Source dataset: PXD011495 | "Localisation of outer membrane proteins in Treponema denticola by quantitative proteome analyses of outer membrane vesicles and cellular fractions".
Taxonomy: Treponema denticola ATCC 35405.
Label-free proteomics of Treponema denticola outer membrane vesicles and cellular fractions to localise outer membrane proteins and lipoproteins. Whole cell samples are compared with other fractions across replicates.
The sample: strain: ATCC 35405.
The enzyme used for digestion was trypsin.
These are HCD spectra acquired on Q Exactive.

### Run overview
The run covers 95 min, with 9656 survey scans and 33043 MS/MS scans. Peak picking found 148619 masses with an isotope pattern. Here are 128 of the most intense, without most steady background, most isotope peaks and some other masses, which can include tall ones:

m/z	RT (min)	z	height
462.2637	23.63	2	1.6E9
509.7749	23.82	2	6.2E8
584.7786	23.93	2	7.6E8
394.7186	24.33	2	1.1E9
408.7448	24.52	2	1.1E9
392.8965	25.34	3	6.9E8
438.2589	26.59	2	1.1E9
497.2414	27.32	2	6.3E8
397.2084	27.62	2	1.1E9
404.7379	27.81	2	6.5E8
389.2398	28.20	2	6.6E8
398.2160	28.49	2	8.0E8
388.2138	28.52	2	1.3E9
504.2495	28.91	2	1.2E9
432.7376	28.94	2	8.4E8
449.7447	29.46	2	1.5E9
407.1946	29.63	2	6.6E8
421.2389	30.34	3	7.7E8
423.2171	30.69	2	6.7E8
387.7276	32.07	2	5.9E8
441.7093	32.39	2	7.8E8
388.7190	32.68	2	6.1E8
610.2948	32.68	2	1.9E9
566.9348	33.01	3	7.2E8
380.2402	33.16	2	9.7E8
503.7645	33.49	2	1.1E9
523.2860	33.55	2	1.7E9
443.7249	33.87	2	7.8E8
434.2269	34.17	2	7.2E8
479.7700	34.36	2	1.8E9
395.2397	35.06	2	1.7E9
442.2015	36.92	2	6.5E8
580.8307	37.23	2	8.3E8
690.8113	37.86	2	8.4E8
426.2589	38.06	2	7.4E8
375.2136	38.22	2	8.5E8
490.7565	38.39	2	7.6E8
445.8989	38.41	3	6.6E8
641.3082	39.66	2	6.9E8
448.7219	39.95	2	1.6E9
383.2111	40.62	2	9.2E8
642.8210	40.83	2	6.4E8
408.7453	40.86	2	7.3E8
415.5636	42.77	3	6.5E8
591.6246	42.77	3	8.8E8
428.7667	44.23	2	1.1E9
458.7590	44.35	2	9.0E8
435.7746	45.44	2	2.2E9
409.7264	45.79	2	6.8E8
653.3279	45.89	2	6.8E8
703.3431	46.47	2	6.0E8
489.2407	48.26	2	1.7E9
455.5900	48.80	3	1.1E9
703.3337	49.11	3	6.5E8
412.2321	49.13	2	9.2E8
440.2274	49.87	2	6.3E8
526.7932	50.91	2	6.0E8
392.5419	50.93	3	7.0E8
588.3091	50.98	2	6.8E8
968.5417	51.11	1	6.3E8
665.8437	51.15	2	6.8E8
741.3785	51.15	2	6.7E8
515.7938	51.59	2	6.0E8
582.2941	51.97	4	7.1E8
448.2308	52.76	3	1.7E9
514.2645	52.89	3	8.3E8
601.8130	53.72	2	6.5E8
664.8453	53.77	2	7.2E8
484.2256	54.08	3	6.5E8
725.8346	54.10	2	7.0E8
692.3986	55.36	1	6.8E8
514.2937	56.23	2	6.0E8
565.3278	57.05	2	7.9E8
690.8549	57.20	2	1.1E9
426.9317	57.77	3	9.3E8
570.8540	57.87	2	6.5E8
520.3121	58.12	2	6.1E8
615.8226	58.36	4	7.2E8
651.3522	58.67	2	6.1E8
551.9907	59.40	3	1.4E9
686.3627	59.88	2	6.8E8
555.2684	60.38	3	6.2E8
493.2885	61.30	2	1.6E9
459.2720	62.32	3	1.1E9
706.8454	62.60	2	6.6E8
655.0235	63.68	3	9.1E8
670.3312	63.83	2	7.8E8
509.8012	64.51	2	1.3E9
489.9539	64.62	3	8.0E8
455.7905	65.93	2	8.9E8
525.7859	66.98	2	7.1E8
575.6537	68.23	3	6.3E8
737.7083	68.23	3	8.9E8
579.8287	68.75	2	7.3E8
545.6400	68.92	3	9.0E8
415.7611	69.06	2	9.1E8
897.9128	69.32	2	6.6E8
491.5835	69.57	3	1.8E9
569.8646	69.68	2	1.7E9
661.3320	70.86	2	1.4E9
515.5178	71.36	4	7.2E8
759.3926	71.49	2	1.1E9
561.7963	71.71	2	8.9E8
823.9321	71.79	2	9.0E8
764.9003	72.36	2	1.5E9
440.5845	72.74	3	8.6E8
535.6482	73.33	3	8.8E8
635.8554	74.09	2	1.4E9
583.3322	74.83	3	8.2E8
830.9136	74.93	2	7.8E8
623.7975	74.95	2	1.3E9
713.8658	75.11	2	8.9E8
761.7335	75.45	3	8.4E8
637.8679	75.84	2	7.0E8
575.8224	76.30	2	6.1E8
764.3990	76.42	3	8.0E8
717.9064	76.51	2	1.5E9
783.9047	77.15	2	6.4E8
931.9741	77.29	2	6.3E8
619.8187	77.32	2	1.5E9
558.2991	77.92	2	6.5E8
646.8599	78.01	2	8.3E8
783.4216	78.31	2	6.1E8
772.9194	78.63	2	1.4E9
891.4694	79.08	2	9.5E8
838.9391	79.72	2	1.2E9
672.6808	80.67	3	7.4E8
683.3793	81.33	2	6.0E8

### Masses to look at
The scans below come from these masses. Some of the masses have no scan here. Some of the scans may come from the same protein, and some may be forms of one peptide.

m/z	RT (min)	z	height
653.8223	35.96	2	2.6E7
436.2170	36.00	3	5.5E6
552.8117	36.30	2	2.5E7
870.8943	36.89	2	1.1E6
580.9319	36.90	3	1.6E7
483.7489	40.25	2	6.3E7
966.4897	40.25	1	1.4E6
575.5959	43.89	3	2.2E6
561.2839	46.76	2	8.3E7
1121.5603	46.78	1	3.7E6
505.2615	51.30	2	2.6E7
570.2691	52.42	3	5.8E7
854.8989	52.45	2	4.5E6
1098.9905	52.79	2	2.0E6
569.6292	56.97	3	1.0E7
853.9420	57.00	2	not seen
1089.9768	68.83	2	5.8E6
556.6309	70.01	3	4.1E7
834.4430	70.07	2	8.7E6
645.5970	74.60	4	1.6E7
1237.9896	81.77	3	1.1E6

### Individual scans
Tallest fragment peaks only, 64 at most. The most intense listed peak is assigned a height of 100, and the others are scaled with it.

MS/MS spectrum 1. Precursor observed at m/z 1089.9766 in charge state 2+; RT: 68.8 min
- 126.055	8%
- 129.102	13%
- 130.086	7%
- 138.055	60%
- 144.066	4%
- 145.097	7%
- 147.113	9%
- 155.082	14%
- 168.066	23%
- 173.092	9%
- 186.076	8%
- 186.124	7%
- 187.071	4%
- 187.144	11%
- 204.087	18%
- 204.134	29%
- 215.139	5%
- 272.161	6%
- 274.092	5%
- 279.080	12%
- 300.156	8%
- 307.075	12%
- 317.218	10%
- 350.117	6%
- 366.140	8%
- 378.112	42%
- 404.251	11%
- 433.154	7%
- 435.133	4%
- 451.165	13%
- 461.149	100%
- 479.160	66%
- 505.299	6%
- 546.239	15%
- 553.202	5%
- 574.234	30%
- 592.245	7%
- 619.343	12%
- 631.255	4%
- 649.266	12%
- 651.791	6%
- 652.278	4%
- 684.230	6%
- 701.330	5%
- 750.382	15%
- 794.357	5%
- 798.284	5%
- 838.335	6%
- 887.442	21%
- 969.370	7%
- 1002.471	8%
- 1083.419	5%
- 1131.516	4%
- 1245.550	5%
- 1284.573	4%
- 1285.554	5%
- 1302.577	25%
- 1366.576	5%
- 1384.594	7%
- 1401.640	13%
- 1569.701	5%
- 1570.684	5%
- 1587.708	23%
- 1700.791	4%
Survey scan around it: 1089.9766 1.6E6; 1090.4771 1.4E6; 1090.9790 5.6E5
Call: C[Pyro-carbamidomethyl]YATIGEVGNEDHMNTSLGK
Reliability: likely, 75%
Protein: Large ribosomal subunit protein uL2 (rplB, Q73PM9), if the peptide is right
Annotated peaks:
129.10: y1-H2O
130.09: y1-NH3
145.10: internal AT-CO
147.11: y1
155.08: internal AT-H2O
173.09: internal AT
186.12: y2-H2O
187.07: internal GE
187.14: internal TI-CO
204.13: y2
215.14: internal TI
272.16: internal TIG
279.08: a2
300.16: internal IGE
307.08: b2
317.22: y3
350.12: a3
378.11: b3
404.25: y4
451.17: a4
461.15: b4-H2O
479.16: b4
505.30: y5
574.23: b5-H2O
592.25: b5
619.34: y6
631.26: b6-H2O
649.27: b6
651.79: y12++
701.33: y13++
750.38: y7
794.36: y15++
887.44: y8
1002.47: y9
1131.52: y10
1245.55: y11
1284.57: y12-H2O
1285.55: y12-NH3
1302.58: y12
1401.64: y13
1569.70: y15-H2O
1570.68: y15-NH3
1587.71: y15
1700.79: y16

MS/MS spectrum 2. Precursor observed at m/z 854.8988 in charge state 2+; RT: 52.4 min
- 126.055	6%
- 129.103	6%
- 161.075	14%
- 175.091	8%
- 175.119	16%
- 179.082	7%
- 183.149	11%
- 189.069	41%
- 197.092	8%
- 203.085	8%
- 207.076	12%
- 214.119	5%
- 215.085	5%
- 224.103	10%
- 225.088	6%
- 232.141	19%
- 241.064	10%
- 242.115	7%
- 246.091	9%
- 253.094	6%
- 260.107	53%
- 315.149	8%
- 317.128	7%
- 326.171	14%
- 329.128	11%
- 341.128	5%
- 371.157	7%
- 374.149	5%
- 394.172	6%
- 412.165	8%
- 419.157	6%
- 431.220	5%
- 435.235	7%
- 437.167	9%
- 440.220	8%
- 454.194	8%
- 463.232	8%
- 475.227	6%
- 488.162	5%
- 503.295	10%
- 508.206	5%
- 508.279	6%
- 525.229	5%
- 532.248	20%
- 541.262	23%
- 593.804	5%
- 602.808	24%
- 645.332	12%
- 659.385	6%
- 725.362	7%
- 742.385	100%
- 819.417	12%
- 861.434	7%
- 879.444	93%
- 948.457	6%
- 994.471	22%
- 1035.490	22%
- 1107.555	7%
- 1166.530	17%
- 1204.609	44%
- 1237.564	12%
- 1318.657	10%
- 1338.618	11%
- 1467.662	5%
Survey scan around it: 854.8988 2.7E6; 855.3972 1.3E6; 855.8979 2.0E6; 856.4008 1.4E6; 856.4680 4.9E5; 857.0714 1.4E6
Call: GMAMNPIDHPLGGGEGR
Reliability: near certain, 99%
Protein: Large ribosomal subunit protein uL2 (rplB, Q73PM9)
Annotated peaks:
161.08: a2
175.09: internal MA-CO
175.12: y1
189.07: b2
203.09: internal MA
232.14: y2
246.09: internal MN
253.09: internal DH
260.11: b3
317.13: internal AMN
326.17: internal PID
431.22: y9-H2O++
463.23: internal PIDH
475.23: y5
488.16: b5-NH3
532.25: y6
593.80: y12-H2O++
602.81: y12++
645.33: y7
742.39: y8
861.43: y9-H2O
879.44: y9
994.47: y10
1107.56: y11
1204.61: y12
1318.66: y13

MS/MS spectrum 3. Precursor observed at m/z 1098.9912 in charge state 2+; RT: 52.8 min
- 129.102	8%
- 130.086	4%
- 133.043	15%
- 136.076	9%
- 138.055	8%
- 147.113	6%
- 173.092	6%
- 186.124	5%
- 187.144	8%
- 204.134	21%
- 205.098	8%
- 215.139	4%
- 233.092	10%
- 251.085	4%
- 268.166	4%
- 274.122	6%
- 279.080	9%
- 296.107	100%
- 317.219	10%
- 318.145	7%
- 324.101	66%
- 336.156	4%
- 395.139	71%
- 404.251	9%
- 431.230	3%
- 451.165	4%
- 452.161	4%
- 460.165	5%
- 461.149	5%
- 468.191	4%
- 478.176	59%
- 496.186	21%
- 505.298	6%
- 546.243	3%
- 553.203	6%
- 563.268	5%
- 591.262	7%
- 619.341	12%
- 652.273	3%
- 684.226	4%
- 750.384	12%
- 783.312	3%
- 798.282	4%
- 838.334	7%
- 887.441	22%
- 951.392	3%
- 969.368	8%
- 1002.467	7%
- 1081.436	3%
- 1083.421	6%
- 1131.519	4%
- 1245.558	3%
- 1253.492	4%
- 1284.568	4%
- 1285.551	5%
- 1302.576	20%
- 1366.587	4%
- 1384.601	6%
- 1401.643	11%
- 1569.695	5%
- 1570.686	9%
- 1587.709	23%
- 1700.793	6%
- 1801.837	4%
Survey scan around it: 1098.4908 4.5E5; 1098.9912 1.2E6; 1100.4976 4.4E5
Call: C[Carbamidomethyl]YATIGEVGNEDHMNTSLGK with an M+1 precursor
Reliability: near certain, 99%
Protein: Large ribosomal subunit protein uL2 (rplB, Q73PM9)
Annotated peaks:
129.10: y1-H2O
130.09: y1-NH3
133.04: a1
136.08: immonium Y
147.11: y1
173.09: internal AT
186.12: y2-H2O
187.14: internal TI-CO
204.13: y2
215.14: internal TI
296.11: a2
317.22: y3
318.15: internal YAT-H2O
324.10: b2
336.16: internal YAT
395.14: b3
404.25: y4
468.19: a4
478.18: b4-H2O
496.19: b4
505.30: y5
591.26: b5-H2O
619.34: y6
750.38: y7
887.44: y8
1002.47: y9
1131.52: y10
1245.56: y11
1284.57: y12-H2O
1285.55: y12-NH3
1302.58: y12
1401.64: y13
1569.70: y15-H2O
1570.69: y15-NH3
1587.71: y15
1700.79: y16
1801.84: y17

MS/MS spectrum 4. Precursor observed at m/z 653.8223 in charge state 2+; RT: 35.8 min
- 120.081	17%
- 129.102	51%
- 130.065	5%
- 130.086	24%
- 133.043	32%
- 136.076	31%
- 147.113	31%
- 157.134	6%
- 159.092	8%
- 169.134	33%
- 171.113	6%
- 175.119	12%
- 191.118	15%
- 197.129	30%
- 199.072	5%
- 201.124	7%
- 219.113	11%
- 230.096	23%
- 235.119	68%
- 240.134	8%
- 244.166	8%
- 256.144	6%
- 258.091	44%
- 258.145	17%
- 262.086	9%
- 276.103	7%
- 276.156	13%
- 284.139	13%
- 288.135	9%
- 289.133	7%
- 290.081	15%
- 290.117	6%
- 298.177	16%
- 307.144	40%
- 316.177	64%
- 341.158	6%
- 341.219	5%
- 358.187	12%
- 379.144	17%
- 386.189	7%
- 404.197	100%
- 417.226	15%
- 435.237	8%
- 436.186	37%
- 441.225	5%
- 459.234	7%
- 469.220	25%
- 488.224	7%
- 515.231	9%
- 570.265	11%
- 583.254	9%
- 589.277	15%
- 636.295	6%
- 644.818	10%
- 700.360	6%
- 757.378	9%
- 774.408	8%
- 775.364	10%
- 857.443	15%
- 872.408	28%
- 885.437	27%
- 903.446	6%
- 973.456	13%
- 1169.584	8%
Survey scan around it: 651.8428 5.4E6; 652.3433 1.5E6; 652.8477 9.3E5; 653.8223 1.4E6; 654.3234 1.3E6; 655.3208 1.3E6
Call: HPVTPWGQPC[Carbamidomethyl]K
Reliability: near certain, 99%
Protein: Large ribosomal subunit protein uL2 (rplB, Q73PM9)
Annotated peaks:
129.10: y1-H2O
130.09: y1-NH3
133.04: immonium C(cam)
147.11: y1
159.09: immonium W
169.13: internal PV-CO
197.13: internal PV
201.12: internal VT
230.10: internal PC[Carbamidomethyl]-CO
235.12: b2
256.14: internal PW-CO
258.09: internal PC[Carbamidomethyl]
284.14: internal PW
289.13: y2-H2O
290.12: y2-NH3
298.18: internal PVT
307.14: y2
316.18: b3-H2O
386.19: y3-H2O
404.20: y3
417.23: b4-H2O
435.24: b4
469.22: internal PWGQ
515.23: y4-NH3
589.28: y5
644.82: precursor-H2O++
700.36: b6-H2O
757.38: b7-H2O
872.41: y7
885.44: b8-H2O
903.45: b8
973.46: y8
1169.58: y10

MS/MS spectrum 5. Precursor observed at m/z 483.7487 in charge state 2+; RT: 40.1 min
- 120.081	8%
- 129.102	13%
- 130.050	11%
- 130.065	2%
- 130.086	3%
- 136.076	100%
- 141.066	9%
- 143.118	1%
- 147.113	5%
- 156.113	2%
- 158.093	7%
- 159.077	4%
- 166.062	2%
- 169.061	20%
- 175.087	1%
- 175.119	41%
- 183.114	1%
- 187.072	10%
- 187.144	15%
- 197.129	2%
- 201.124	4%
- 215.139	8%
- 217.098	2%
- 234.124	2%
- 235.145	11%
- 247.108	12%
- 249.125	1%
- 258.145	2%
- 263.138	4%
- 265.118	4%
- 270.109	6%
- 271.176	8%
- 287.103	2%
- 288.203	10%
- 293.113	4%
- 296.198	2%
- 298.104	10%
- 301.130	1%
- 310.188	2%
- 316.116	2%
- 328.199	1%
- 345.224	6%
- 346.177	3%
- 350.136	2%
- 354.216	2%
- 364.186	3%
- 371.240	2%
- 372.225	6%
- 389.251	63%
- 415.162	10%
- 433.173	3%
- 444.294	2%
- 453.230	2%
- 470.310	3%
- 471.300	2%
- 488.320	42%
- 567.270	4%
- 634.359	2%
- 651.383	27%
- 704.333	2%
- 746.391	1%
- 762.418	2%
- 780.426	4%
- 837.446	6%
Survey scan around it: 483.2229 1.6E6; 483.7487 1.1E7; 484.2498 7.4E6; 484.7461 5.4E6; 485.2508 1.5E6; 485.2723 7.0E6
Call: EGEYVTIR
Reliability: near certain, 99%
Protein: Large ribosomal subunit protein uL2 (rplB, Q73PM9)
Annotated peaks:
136.08: immonium Y
158.09: y1-NH3
159.08: a2
169.06: b2-H2O
175.12: y1
183.11: internal VT-H2O
187.07: b2
187.14: internal TI-CO
197.13: internal TI-H2O
201.12: internal VT
215.14: internal TI
235.15: internal YV-CO
263.14: internal YV
265.12: internal EY-CO
271.18: y2-NH3
288.20: y2
293.11: internal EY
298.10: b3-H2O
316.12: b3
346.18: internal YVT-H2O
350.14: internal GEY
364.19: internal YVT
371.24: y3-H2O
372.23: y3-NH3
389.25: y3
470.31: y4-H2O
488.32: y4
634.36: y5-NH3
651.38: y5
762.42: y6-H2O
780.43: y6
837.45: y7

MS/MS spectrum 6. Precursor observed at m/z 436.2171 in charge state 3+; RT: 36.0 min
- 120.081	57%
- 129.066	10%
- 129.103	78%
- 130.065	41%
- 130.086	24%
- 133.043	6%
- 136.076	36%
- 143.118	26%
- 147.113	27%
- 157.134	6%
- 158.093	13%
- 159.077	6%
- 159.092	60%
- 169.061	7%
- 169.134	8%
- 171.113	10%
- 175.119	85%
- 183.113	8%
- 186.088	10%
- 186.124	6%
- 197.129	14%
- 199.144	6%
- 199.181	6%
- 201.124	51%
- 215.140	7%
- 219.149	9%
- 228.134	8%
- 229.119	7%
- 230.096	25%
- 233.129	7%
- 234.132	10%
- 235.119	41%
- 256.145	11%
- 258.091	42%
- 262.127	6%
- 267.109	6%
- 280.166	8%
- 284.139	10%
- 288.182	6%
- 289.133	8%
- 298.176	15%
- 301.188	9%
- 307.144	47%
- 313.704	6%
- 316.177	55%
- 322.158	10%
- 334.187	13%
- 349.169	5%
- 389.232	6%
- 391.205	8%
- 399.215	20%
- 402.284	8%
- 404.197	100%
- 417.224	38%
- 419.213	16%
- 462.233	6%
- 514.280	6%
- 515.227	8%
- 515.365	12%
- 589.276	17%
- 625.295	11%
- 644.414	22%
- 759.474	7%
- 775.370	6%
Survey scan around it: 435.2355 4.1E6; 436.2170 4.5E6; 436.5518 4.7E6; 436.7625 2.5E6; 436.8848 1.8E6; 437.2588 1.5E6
The same neutral mass as scan 4, at another charge and at about the same time. The peaks in common include that scan's b2, y1, y2, y3 and y5.
Call: HPVTPWGQPC[Carbamidomethyl]K
Reliability: near certain, 99%
Protein: Large ribosomal subunit protein uL2 (rplB, Q73PM9)
Annotated peaks:
129.10: y1-H2O
130.09: y1-NH3
133.04: immonium C(cam)
147.11: y1
159.09: immonium W
235.12: b2
280.17: internal PVT-H2O
289.13: y2-H2O
298.18: internal PVT
307.14: y2
316.18: b3-H2O
334.19: b3
404.20: y3
417.22: b4-H2O
514.28: b5-H2O
515.23: y4-NH3
589.28: y5

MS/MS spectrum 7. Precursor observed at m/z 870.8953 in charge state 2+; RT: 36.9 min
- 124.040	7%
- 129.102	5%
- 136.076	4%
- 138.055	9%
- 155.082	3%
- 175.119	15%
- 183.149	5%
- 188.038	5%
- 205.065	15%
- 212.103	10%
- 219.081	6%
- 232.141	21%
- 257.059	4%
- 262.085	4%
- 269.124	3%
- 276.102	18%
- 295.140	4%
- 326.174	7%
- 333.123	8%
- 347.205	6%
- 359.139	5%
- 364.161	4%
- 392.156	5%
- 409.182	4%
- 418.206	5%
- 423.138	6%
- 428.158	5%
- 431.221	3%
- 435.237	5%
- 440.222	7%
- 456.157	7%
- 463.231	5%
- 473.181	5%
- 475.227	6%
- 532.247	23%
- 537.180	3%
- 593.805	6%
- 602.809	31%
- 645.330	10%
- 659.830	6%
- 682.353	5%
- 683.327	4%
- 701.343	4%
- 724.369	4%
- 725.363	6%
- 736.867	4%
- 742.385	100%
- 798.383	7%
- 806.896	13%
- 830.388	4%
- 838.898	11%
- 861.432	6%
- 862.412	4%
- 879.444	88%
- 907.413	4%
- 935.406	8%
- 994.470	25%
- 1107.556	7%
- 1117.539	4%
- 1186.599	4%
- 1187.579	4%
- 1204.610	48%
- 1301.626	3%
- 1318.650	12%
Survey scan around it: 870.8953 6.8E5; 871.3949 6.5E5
Relative to scan 2, the neutral mass is about 31.99 Da heavier. Recurring here: that scan's y7, y8, y9, y10, y11, y12, y12++ and y13.
Call: GM[Oxidation]AM[Oxidation]NPIDHPLGGGEGR
Reliability: near certain, 99%
Protein: Large ribosomal subunit protein uL2 (rplB, Q73PM9)
Annotated peaks:
175.12: y1
205.07: b2
212.10: b3-CH4SO
219.08: internal M[Oxidation]A
232.14: y2
262.09: internal M[Oxidation]N
276.10: b3
326.17: internal PID
333.12: internal AM[Oxidation]N
359.14: b4-CH4SO
418.21: y4
423.14: b4
431.22: y9-H2O++
440.22: y9++
463.23: internal PIDH
473.18: b5-CH4SO
475.23: y5
532.25: y6
537.18: b5
593.81: y12-H2O++
602.81: y12++
645.33: y7
659.83: y13++
724.37: y8-H2O
725.36: y8-NH3
742.39: y8
838.90: precursor-CH4SO++
861.43: y9-H2O
862.41: y9-NH3
879.44: y9
935.41: b9-CH4SO
994.47: y10
1107.56: y11
1186.60: y12-H2O
1187.58: y12-NH3
1204.61: y12
1301.63: y13-NH3
1318.65: y13

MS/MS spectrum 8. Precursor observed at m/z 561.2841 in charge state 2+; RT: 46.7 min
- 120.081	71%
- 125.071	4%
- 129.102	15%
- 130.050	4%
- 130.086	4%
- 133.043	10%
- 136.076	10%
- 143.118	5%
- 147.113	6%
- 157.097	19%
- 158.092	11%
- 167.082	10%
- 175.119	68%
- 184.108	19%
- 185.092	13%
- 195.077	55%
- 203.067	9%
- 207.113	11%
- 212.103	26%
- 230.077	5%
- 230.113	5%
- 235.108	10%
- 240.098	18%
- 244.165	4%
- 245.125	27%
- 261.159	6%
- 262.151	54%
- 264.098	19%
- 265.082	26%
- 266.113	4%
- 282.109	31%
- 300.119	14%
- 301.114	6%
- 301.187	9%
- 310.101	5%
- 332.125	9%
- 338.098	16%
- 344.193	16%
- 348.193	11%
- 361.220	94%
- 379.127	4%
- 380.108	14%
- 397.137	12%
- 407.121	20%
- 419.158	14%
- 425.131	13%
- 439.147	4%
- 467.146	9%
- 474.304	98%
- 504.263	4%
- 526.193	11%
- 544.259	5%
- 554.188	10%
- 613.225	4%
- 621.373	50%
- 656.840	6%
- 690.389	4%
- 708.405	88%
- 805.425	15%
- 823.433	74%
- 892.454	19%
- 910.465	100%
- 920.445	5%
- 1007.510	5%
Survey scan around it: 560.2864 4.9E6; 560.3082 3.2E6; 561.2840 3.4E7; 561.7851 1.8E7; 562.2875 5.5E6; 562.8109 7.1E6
Call: NPSDSFIVSR
Reliability: near certain, 99%
Protein: Large ribosomal subunit protein uL2 (rplB, Q73PM9)
Annotated peaks:
120.08: immonium F
157.10: internal PS-CO
158.09: y1-NH3
167.08: internal PS-H2O
175.12: y1
184.11: a2
185.09: internal PS
195.08: b2-NH3
203.07: internal SD
207.11: internal SF-CO
212.10: b2
235.11: internal SF
245.13: y2-NH3
261.16: internal FI
262.15: y2
282.11: b3-NH3
300.12: internal PSD
344.19: y3-NH3
348.19: internal SFI
361.22: y3
397.14: b4-NH3
474.30: y4
504.26: y9++
621.37: y5
690.39: y6-H2O
708.41: y6
805.43: y7-H2O
823.43: y7
892.45: y8-H2O
910.47: y8
1007.51: y9

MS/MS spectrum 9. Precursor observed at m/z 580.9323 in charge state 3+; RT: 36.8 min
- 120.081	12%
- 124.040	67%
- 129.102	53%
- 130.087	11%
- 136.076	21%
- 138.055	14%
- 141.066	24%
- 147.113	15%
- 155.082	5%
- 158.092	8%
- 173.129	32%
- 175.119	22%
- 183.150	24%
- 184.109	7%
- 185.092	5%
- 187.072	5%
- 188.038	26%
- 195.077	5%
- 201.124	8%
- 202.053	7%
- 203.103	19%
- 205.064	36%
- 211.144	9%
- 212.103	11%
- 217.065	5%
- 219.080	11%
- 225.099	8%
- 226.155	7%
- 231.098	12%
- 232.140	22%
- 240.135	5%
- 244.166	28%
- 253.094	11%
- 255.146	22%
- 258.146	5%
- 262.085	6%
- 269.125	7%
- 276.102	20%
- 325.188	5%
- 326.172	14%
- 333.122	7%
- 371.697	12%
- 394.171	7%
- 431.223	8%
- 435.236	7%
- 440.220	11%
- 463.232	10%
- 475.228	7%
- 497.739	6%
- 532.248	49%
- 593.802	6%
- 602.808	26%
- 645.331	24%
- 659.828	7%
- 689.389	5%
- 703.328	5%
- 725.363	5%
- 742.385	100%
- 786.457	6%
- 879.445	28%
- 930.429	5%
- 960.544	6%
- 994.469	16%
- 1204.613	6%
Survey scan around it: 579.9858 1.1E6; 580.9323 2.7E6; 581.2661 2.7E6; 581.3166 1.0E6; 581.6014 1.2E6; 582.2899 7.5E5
Same neutral mass as scan 7, at another charge and at about the same time. The peaks in common include that scan's y6, y7, y8, y9, y10, y12, y12++ and y13++.
Call: GM[Oxidation]AM[Oxidation]NPIDHPLGGGEGR
Reliability: near certain, 99%
Protein: Large ribosomal subunit protein uL2 (rplB, Q73PM9)
Annotated peaks:
141.07: b2-CH4SO
158.09: y1-NH3
175.12: y1
183.15: internal PI-CO
187.07: internal GE
205.06: b2
211.14: internal PI
212.10: b3-CH4SO
219.08: internal M[Oxidation]A
225.10: internal DH-CO
232.14: y2
253.09: internal DH
262.09: internal M[Oxidation]N
276.10: b3
325.19: internal NPI
326.17: internal PID
333.12: internal AM[Oxidation]N
371.70: y8++
431.22: y9-H2O++
463.23: internal PIDH
475.23: y5
497.74: y10++
532.25: y6
593.80: y12-H2O++
602.81: y12++
645.33: y7
659.83: y13++
725.36: y8-NH3
742.39: y8
879.45: y9
994.47: y10
1204.61: y12

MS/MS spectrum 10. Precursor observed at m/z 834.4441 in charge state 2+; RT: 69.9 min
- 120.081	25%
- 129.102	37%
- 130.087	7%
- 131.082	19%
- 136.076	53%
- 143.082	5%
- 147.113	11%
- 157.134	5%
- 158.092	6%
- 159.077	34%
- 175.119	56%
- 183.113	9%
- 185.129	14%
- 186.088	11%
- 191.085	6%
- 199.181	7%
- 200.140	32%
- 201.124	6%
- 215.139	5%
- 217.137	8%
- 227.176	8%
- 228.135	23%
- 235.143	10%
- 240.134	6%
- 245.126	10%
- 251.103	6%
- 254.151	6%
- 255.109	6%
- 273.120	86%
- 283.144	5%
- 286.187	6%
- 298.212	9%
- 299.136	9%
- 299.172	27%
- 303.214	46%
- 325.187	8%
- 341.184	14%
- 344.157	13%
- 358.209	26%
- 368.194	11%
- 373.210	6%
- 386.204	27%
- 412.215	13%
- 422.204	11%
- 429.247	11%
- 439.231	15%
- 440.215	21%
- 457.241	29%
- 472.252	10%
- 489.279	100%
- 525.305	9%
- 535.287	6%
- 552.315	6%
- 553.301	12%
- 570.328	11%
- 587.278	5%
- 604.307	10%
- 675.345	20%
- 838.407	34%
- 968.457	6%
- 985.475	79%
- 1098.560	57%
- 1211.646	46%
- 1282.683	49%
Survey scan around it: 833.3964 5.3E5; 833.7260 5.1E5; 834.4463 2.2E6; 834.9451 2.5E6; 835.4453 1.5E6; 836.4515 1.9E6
Call: SANIALIFYADGEKR
Reliability: near certain, 99%
Protein: Large ribosomal subunit protein uL2 (rplB, Q73PM9)
Annotated peaks:
120.08: immonium F
131.08: a2
136.08: immonium Y
157.13: internal IA-CO
158.09: y1-NH3
159.08: b2
175.12: y1
185.13: internal IA
186.09: internal AN
199.18: internal LI-CO
200.14: internal NI-CO
227.18: internal LI
228.14: internal NI
245.13: a3
255.11: b3-H2O
273.12: b3
286.19: y2-NH3
298.21: internal IAL
299.17: internal ANI
303.21: y2
358.21: a4
368.19: b4-H2O
386.20: b4
429.25: a5
439.23: b5-H2O
440.22: b5-NH3
457.24: b5
472.25: y4-NH3
489.28: y4
552.32: b6-H2O
553.30: b6-NH3
570.33: b6
587.28: y5-NH3
604.31: y5
675.35: y6
838.41: y7
968.46: y8-NH3
985.48: y8
1098.56: y9
1211.65: y10
1282.68: y11

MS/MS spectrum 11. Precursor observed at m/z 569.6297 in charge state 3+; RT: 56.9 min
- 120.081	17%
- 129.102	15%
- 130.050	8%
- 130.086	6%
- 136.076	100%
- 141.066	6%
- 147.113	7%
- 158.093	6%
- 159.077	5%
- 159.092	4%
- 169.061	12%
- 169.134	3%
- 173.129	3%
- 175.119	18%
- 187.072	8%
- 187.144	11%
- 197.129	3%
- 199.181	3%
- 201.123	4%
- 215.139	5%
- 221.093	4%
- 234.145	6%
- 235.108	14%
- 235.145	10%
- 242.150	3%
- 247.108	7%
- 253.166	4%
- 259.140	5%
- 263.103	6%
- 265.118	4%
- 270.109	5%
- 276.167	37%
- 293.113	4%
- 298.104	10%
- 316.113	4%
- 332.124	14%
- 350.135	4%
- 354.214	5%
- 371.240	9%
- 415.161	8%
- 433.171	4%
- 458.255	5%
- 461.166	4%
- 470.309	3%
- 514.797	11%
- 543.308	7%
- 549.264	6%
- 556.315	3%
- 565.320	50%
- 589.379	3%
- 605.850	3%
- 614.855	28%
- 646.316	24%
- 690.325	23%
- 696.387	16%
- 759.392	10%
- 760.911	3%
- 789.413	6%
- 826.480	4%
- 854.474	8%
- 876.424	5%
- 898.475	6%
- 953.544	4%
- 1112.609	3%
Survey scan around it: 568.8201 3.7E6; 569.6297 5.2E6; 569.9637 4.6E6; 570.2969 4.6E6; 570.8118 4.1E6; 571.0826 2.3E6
Compared with scan 5, this peptide measures about 740.38 Da heavier. Recurring here: scan 5's b2, b3 and y1.
Call: EGEYVTIRLPSGETR
Reliability: near certain, 99%
Protein: Large ribosomal subunit protein uL2 (rplB, Q73PM9)
Annotated peaks:
136.08: immonium Y
158.09: y1-NH3
159.08: a2
169.06: b2-H2O
173.13: internal VT-CO
175.12: y1
187.07: b2
187.14: internal TI-CO
197.13: internal TI-H2O
201.12: internal VT
215.14: internal TI
259.14: y2-NH3
265.12: internal EY-CO
276.17: y2
293.11: internal EY
298.10: b3-H2O
316.11: b3
332.12: internal GEY-H2O
350.14: internal GEY
371.24: internal TIR
458.26: y8++
461.17: b4-H2O
470.31: internal VTIR
514.80: y9++
549.26: y5
556.32: y10-H2O++
565.32: y10++
605.85: y11-H2O++
614.86: y11++
646.32: y6
696.39: y12++
760.91: y13++
789.41: y14++
898.48: y8-NH3
1112.61: y10-NH3

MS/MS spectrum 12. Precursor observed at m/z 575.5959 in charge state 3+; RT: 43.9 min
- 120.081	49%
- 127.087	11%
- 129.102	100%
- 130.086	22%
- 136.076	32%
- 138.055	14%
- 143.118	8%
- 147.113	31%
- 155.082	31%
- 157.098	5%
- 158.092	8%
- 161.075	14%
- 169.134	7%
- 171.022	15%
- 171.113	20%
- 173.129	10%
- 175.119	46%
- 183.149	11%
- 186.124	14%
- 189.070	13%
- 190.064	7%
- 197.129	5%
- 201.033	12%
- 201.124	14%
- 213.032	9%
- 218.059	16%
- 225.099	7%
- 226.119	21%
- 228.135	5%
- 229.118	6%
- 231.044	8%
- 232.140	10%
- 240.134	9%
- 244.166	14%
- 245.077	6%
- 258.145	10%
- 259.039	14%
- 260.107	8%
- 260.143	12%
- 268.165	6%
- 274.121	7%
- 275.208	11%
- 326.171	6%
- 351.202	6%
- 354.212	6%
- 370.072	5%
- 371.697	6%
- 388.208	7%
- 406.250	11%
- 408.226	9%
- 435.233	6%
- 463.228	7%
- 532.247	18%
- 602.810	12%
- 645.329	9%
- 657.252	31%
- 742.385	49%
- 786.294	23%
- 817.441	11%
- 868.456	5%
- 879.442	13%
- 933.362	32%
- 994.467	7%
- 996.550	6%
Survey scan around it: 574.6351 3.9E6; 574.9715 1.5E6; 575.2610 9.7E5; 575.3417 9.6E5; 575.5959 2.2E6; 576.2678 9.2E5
Compared with scan 9, this peptide measures about 16.01 Da lighter. Shared peaks include scan 9's y2, y6, y7, y8, y8++, y9, y10 and y12++.
Call: GMAM[Oxidation]NPIDHPLGGGEGR
Reliability: very likely, 90%
Protein: Large ribosomal subunit protein uL2 (rplB, Q73PM9)
Annotated peaks:
158.09: y1-NH3
161.08: a2
175.12: y1
189.07: b2
228.14: internal LGG
232.14: y2
260.11: b3
268.17: internal PLG
326.17: internal PID
371.70: y8++
463.23: internal PIDH
532.25: y6
602.81: y12++
645.33: y7
742.39: y8
879.44: y9
994.47: y10

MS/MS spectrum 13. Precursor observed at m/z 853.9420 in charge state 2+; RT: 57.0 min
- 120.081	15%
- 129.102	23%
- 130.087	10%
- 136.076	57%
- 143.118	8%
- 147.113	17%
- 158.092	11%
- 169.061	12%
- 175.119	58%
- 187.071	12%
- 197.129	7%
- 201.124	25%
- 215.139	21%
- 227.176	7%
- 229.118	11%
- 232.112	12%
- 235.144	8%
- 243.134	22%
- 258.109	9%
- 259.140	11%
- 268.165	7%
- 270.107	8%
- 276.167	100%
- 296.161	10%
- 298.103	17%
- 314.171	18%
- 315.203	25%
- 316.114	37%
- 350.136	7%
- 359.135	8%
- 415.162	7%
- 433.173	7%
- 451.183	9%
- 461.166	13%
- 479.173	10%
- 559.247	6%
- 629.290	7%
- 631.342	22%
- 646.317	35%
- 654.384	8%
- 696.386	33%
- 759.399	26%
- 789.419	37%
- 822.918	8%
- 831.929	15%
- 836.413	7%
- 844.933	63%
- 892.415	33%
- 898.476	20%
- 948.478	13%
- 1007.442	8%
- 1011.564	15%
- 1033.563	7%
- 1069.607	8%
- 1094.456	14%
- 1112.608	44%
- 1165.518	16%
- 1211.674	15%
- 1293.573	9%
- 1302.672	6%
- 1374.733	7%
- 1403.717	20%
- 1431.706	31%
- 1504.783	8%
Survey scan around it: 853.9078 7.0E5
The same neutral mass as scan 11, in a different charge state and at about the same time. Shared peaks include that scan's b2, b3, y1, y2, y6, y12++ and y14++.
Call: EGEYVTIRLPSGETR
Reliability: near certain, 99%
Protein: Large ribosomal subunit protein uL2 (rplB, Q73PM9)
Annotated peaks:
136.08: immonium Y
158.09: y1-NH3
169.06: b2-H2O
175.12: y1
187.07: b2
197.13: internal TI-H2O
201.12: internal VT
215.14: internal TI
259.14: y2-NH3
276.17: y2
298.10: b3-H2O
316.11: b3
350.14: internal GEY
451.18: a4
461.17: b4-H2O
479.17: b4
629.29: y6-NH3
646.32: y6
696.39: y12++
759.40: y7
789.42: y14++
844.93: precursor-H2O++
898.48: y8-NH3
948.48: b8
1011.56: y9-NH3
1112.61: y10-NH3
1211.67: y11-NH3
1302.67: b12
1374.73: y12-NH3
1403.72: a13
1431.71: b13

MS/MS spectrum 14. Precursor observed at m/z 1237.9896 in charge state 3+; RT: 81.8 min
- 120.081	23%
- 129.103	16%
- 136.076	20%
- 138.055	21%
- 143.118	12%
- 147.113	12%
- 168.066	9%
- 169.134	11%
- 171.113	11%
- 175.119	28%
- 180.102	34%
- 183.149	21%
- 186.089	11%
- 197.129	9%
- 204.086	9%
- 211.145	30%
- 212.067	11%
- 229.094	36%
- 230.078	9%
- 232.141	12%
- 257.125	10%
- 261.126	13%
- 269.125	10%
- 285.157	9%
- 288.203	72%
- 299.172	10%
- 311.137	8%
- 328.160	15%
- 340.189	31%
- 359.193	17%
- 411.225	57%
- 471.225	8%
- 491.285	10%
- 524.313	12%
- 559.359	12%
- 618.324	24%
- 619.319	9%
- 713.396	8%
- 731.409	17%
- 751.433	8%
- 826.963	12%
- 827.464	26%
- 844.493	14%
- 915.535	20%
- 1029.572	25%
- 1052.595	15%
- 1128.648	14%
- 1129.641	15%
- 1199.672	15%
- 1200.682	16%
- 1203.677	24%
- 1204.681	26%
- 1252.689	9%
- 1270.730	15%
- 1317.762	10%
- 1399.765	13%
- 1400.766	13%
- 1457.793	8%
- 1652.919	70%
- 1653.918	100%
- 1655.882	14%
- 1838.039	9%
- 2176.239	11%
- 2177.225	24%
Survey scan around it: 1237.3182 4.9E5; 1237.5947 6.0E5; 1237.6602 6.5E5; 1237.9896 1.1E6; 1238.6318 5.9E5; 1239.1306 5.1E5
Call: IM[Oxidation]SGEMATLDVANALPLEAIPVGFTVHNIELTIGR with an M+3 precursor
Reliability: likely, 80%
Next best: IMSGEM[Oxidation]ATLDVANALPLEAIPVGFTVHNIELTIGR with an M+3 precursor (long shot, 10%)
Protein: Large ribosomal subunit protein uL2 (rplB, Q73PM9)
Annotated peaks (best match):
120.08: immonium F
175.12: y1
197.13: b2-CH4SO
232.14: y2
261.13: b2
559.36: y5
826.96: y15++
827.46: y15++ M+1
915.54: y8
1052.60: y9
1252.69: y11
1399.77: y12
1400.77: y12 M+1
1652.92: y15
1653.92: y15 M+1
2176.24: y20
2177.23: y20 M+1

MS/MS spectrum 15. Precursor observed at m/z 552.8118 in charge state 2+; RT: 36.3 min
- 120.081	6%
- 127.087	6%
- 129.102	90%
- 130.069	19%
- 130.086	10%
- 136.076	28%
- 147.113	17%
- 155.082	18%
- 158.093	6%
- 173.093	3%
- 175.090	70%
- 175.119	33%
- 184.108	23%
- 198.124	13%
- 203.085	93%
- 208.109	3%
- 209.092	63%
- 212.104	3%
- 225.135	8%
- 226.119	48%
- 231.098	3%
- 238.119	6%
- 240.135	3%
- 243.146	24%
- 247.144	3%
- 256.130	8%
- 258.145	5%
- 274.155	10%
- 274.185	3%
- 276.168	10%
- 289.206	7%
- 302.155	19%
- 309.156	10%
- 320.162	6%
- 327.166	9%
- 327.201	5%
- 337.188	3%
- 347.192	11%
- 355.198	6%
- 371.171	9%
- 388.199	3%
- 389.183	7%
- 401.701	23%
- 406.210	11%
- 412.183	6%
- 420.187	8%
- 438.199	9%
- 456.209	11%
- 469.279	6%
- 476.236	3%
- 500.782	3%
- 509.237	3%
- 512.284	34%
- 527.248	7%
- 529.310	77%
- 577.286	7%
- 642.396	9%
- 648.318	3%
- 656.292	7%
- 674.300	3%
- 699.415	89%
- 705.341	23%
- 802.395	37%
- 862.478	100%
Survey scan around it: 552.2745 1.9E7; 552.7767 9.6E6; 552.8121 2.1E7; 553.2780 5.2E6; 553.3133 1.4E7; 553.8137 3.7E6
Call: NKYGIPGTVR
Reliability: near certain, 99%
Protein: Large ribosomal subunit protein uL2 (rplB, Q73PM9)
Annotated peaks:
136.08: immonium Y
158.09: y1-NH3
175.12: y1
225.14: b2-H2O
226.12: b2-NH3
238.12: internal PGT-H2O
240.14: internal GTV-H2O
243.15: b2
256.13: internal PGT
258.15: internal GTV
274.19: y2
337.19: b6++
355.20: internal PGTV
388.20: b3-H2O
389.18: b3-NH3
406.21: b3
512.28: y5-NH3
529.31: y5
642.40: y6
699.42: y7
862.48: y8
Looks chimeric with: MAVPGATEAEK, 2+, precursor 552.27. Ions: y1 147.11, b2 203.09, b3 302.16, y3 347.19, y4 476.24, y5 577.29, y6 648.32, y7 705.34, y8 802.40

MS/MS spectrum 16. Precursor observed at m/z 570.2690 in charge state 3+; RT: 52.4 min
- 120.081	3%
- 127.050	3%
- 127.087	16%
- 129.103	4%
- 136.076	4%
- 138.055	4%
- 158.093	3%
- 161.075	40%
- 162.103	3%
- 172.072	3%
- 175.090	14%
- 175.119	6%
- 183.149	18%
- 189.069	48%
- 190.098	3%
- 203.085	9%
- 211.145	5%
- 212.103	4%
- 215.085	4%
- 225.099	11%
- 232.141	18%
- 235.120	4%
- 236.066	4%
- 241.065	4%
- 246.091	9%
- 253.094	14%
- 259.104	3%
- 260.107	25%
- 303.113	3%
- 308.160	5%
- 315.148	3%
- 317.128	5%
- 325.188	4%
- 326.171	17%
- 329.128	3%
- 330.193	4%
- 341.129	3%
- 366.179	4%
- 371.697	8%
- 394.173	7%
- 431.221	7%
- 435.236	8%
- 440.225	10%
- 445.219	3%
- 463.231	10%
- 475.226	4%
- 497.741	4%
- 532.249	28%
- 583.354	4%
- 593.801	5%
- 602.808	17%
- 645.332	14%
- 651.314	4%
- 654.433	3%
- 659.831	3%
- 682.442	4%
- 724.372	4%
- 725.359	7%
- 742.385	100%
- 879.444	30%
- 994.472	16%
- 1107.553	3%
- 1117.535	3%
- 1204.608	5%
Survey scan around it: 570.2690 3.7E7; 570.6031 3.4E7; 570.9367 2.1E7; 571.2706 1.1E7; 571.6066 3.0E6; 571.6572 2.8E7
Same neutral mass as scan 2, at another charge and at about the same time. The peaks in common include scan 2's y6, y7, y8, y9, y10, y11, y12 and y12++.
Call: GMAMNPIDHPLGGGEGR
Reliability: near certain, 99%
Protein: Large ribosomal subunit protein uL2 (rplB, Q73PM9)
Annotated peaks:
158.09: y1-NH3
161.08: a2
172.07: internal GGG
175.09: internal MA-CO
175.12: y1
183.15: internal PI-CO
189.07: b2
203.09: internal MA
211.15: internal PI
212.10: internal NP
225.10: internal DH-CO
232.14: y2
235.12: internal HP
246.09: internal MN
253.09: internal DH
260.11: b3
317.13: internal AMN
325.19: internal NPI
326.17: internal PID
366.18: internal IDH
371.70: y8++
431.22: y9-H2O++
440.23: y9++
463.23: internal PIDH
475.23: y5
497.74: y10++
532.25: y6
593.80: y12-H2O++
602.81: y12++
645.33: y7
651.31: y13-NH3++
659.83: y13++
724.37: y8-H2O
742.39: y8
879.44: y9
994.47: y10
1107.55: y11
1204.61: y12

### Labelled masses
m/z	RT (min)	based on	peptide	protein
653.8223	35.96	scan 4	HPVTPWGQPC[Carbamidomethyl]K	rplB
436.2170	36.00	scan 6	HPVTPWGQPC[Carbamidomethyl]K	rplB
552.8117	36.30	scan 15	NKYGIPGTVR	rplB
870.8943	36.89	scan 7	GM[Oxidation]AM[Oxidation]NPIDHPLGGGEGR	rplB
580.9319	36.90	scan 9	GM[Oxidation]AM[Oxidation]NPIDHPLGGGEGR	rplB
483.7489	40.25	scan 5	EGEYVTIR	rplB
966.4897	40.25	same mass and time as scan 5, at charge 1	EGEYVTIR	rplB
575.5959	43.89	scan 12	GMAM[Oxidation]NPIDHPLGGGEGR	rplB
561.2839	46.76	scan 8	NPSDSFIVSR	rplB
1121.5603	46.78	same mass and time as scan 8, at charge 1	NPSDSFIVSR	rplB
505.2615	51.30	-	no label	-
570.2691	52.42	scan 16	GMAMNPIDHPLGGGEGR	rplB
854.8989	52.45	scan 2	GMAMNPIDHPLGGGEGR	rplB
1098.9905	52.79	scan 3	C[Carbamidomethyl]YATIGEVGNEDHMNTSLGK with an M+1 precursor	rplB
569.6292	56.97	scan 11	EGEYVTIRLPSGETR	rplB
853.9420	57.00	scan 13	EGEYVTIRLPSGETR	rplB
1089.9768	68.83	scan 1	C[Pyro-carbamidomethyl]YATIGEVGNEDHMNTSLGK (uncertain)	rplB, if the peptide is right
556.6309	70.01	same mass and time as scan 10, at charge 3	SANIALIFYADGEKR	rplB
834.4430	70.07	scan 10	SANIALIFYADGEKR	rplB
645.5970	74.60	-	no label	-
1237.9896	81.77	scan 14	IM[Oxidation]SGEMATLDVANALPLEAIPVGFTVHNIELTIGR with an M+3 precursor (site uncertain)	rplB

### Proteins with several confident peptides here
- Scans 2, 3, 4, 5, 6, 7, 8, 9, 10, 11, 12, 13, 14, 15 and 16: 9 peptides of Large ribosomal subunit protein uL2 (rplB, Q73PM9). These scans cover residues 70-79, 88-102, 116-150, 168-182, 188-207, 222-238, 243-253 and 262-271 of its 276 residues. Scan 1 may belong here too.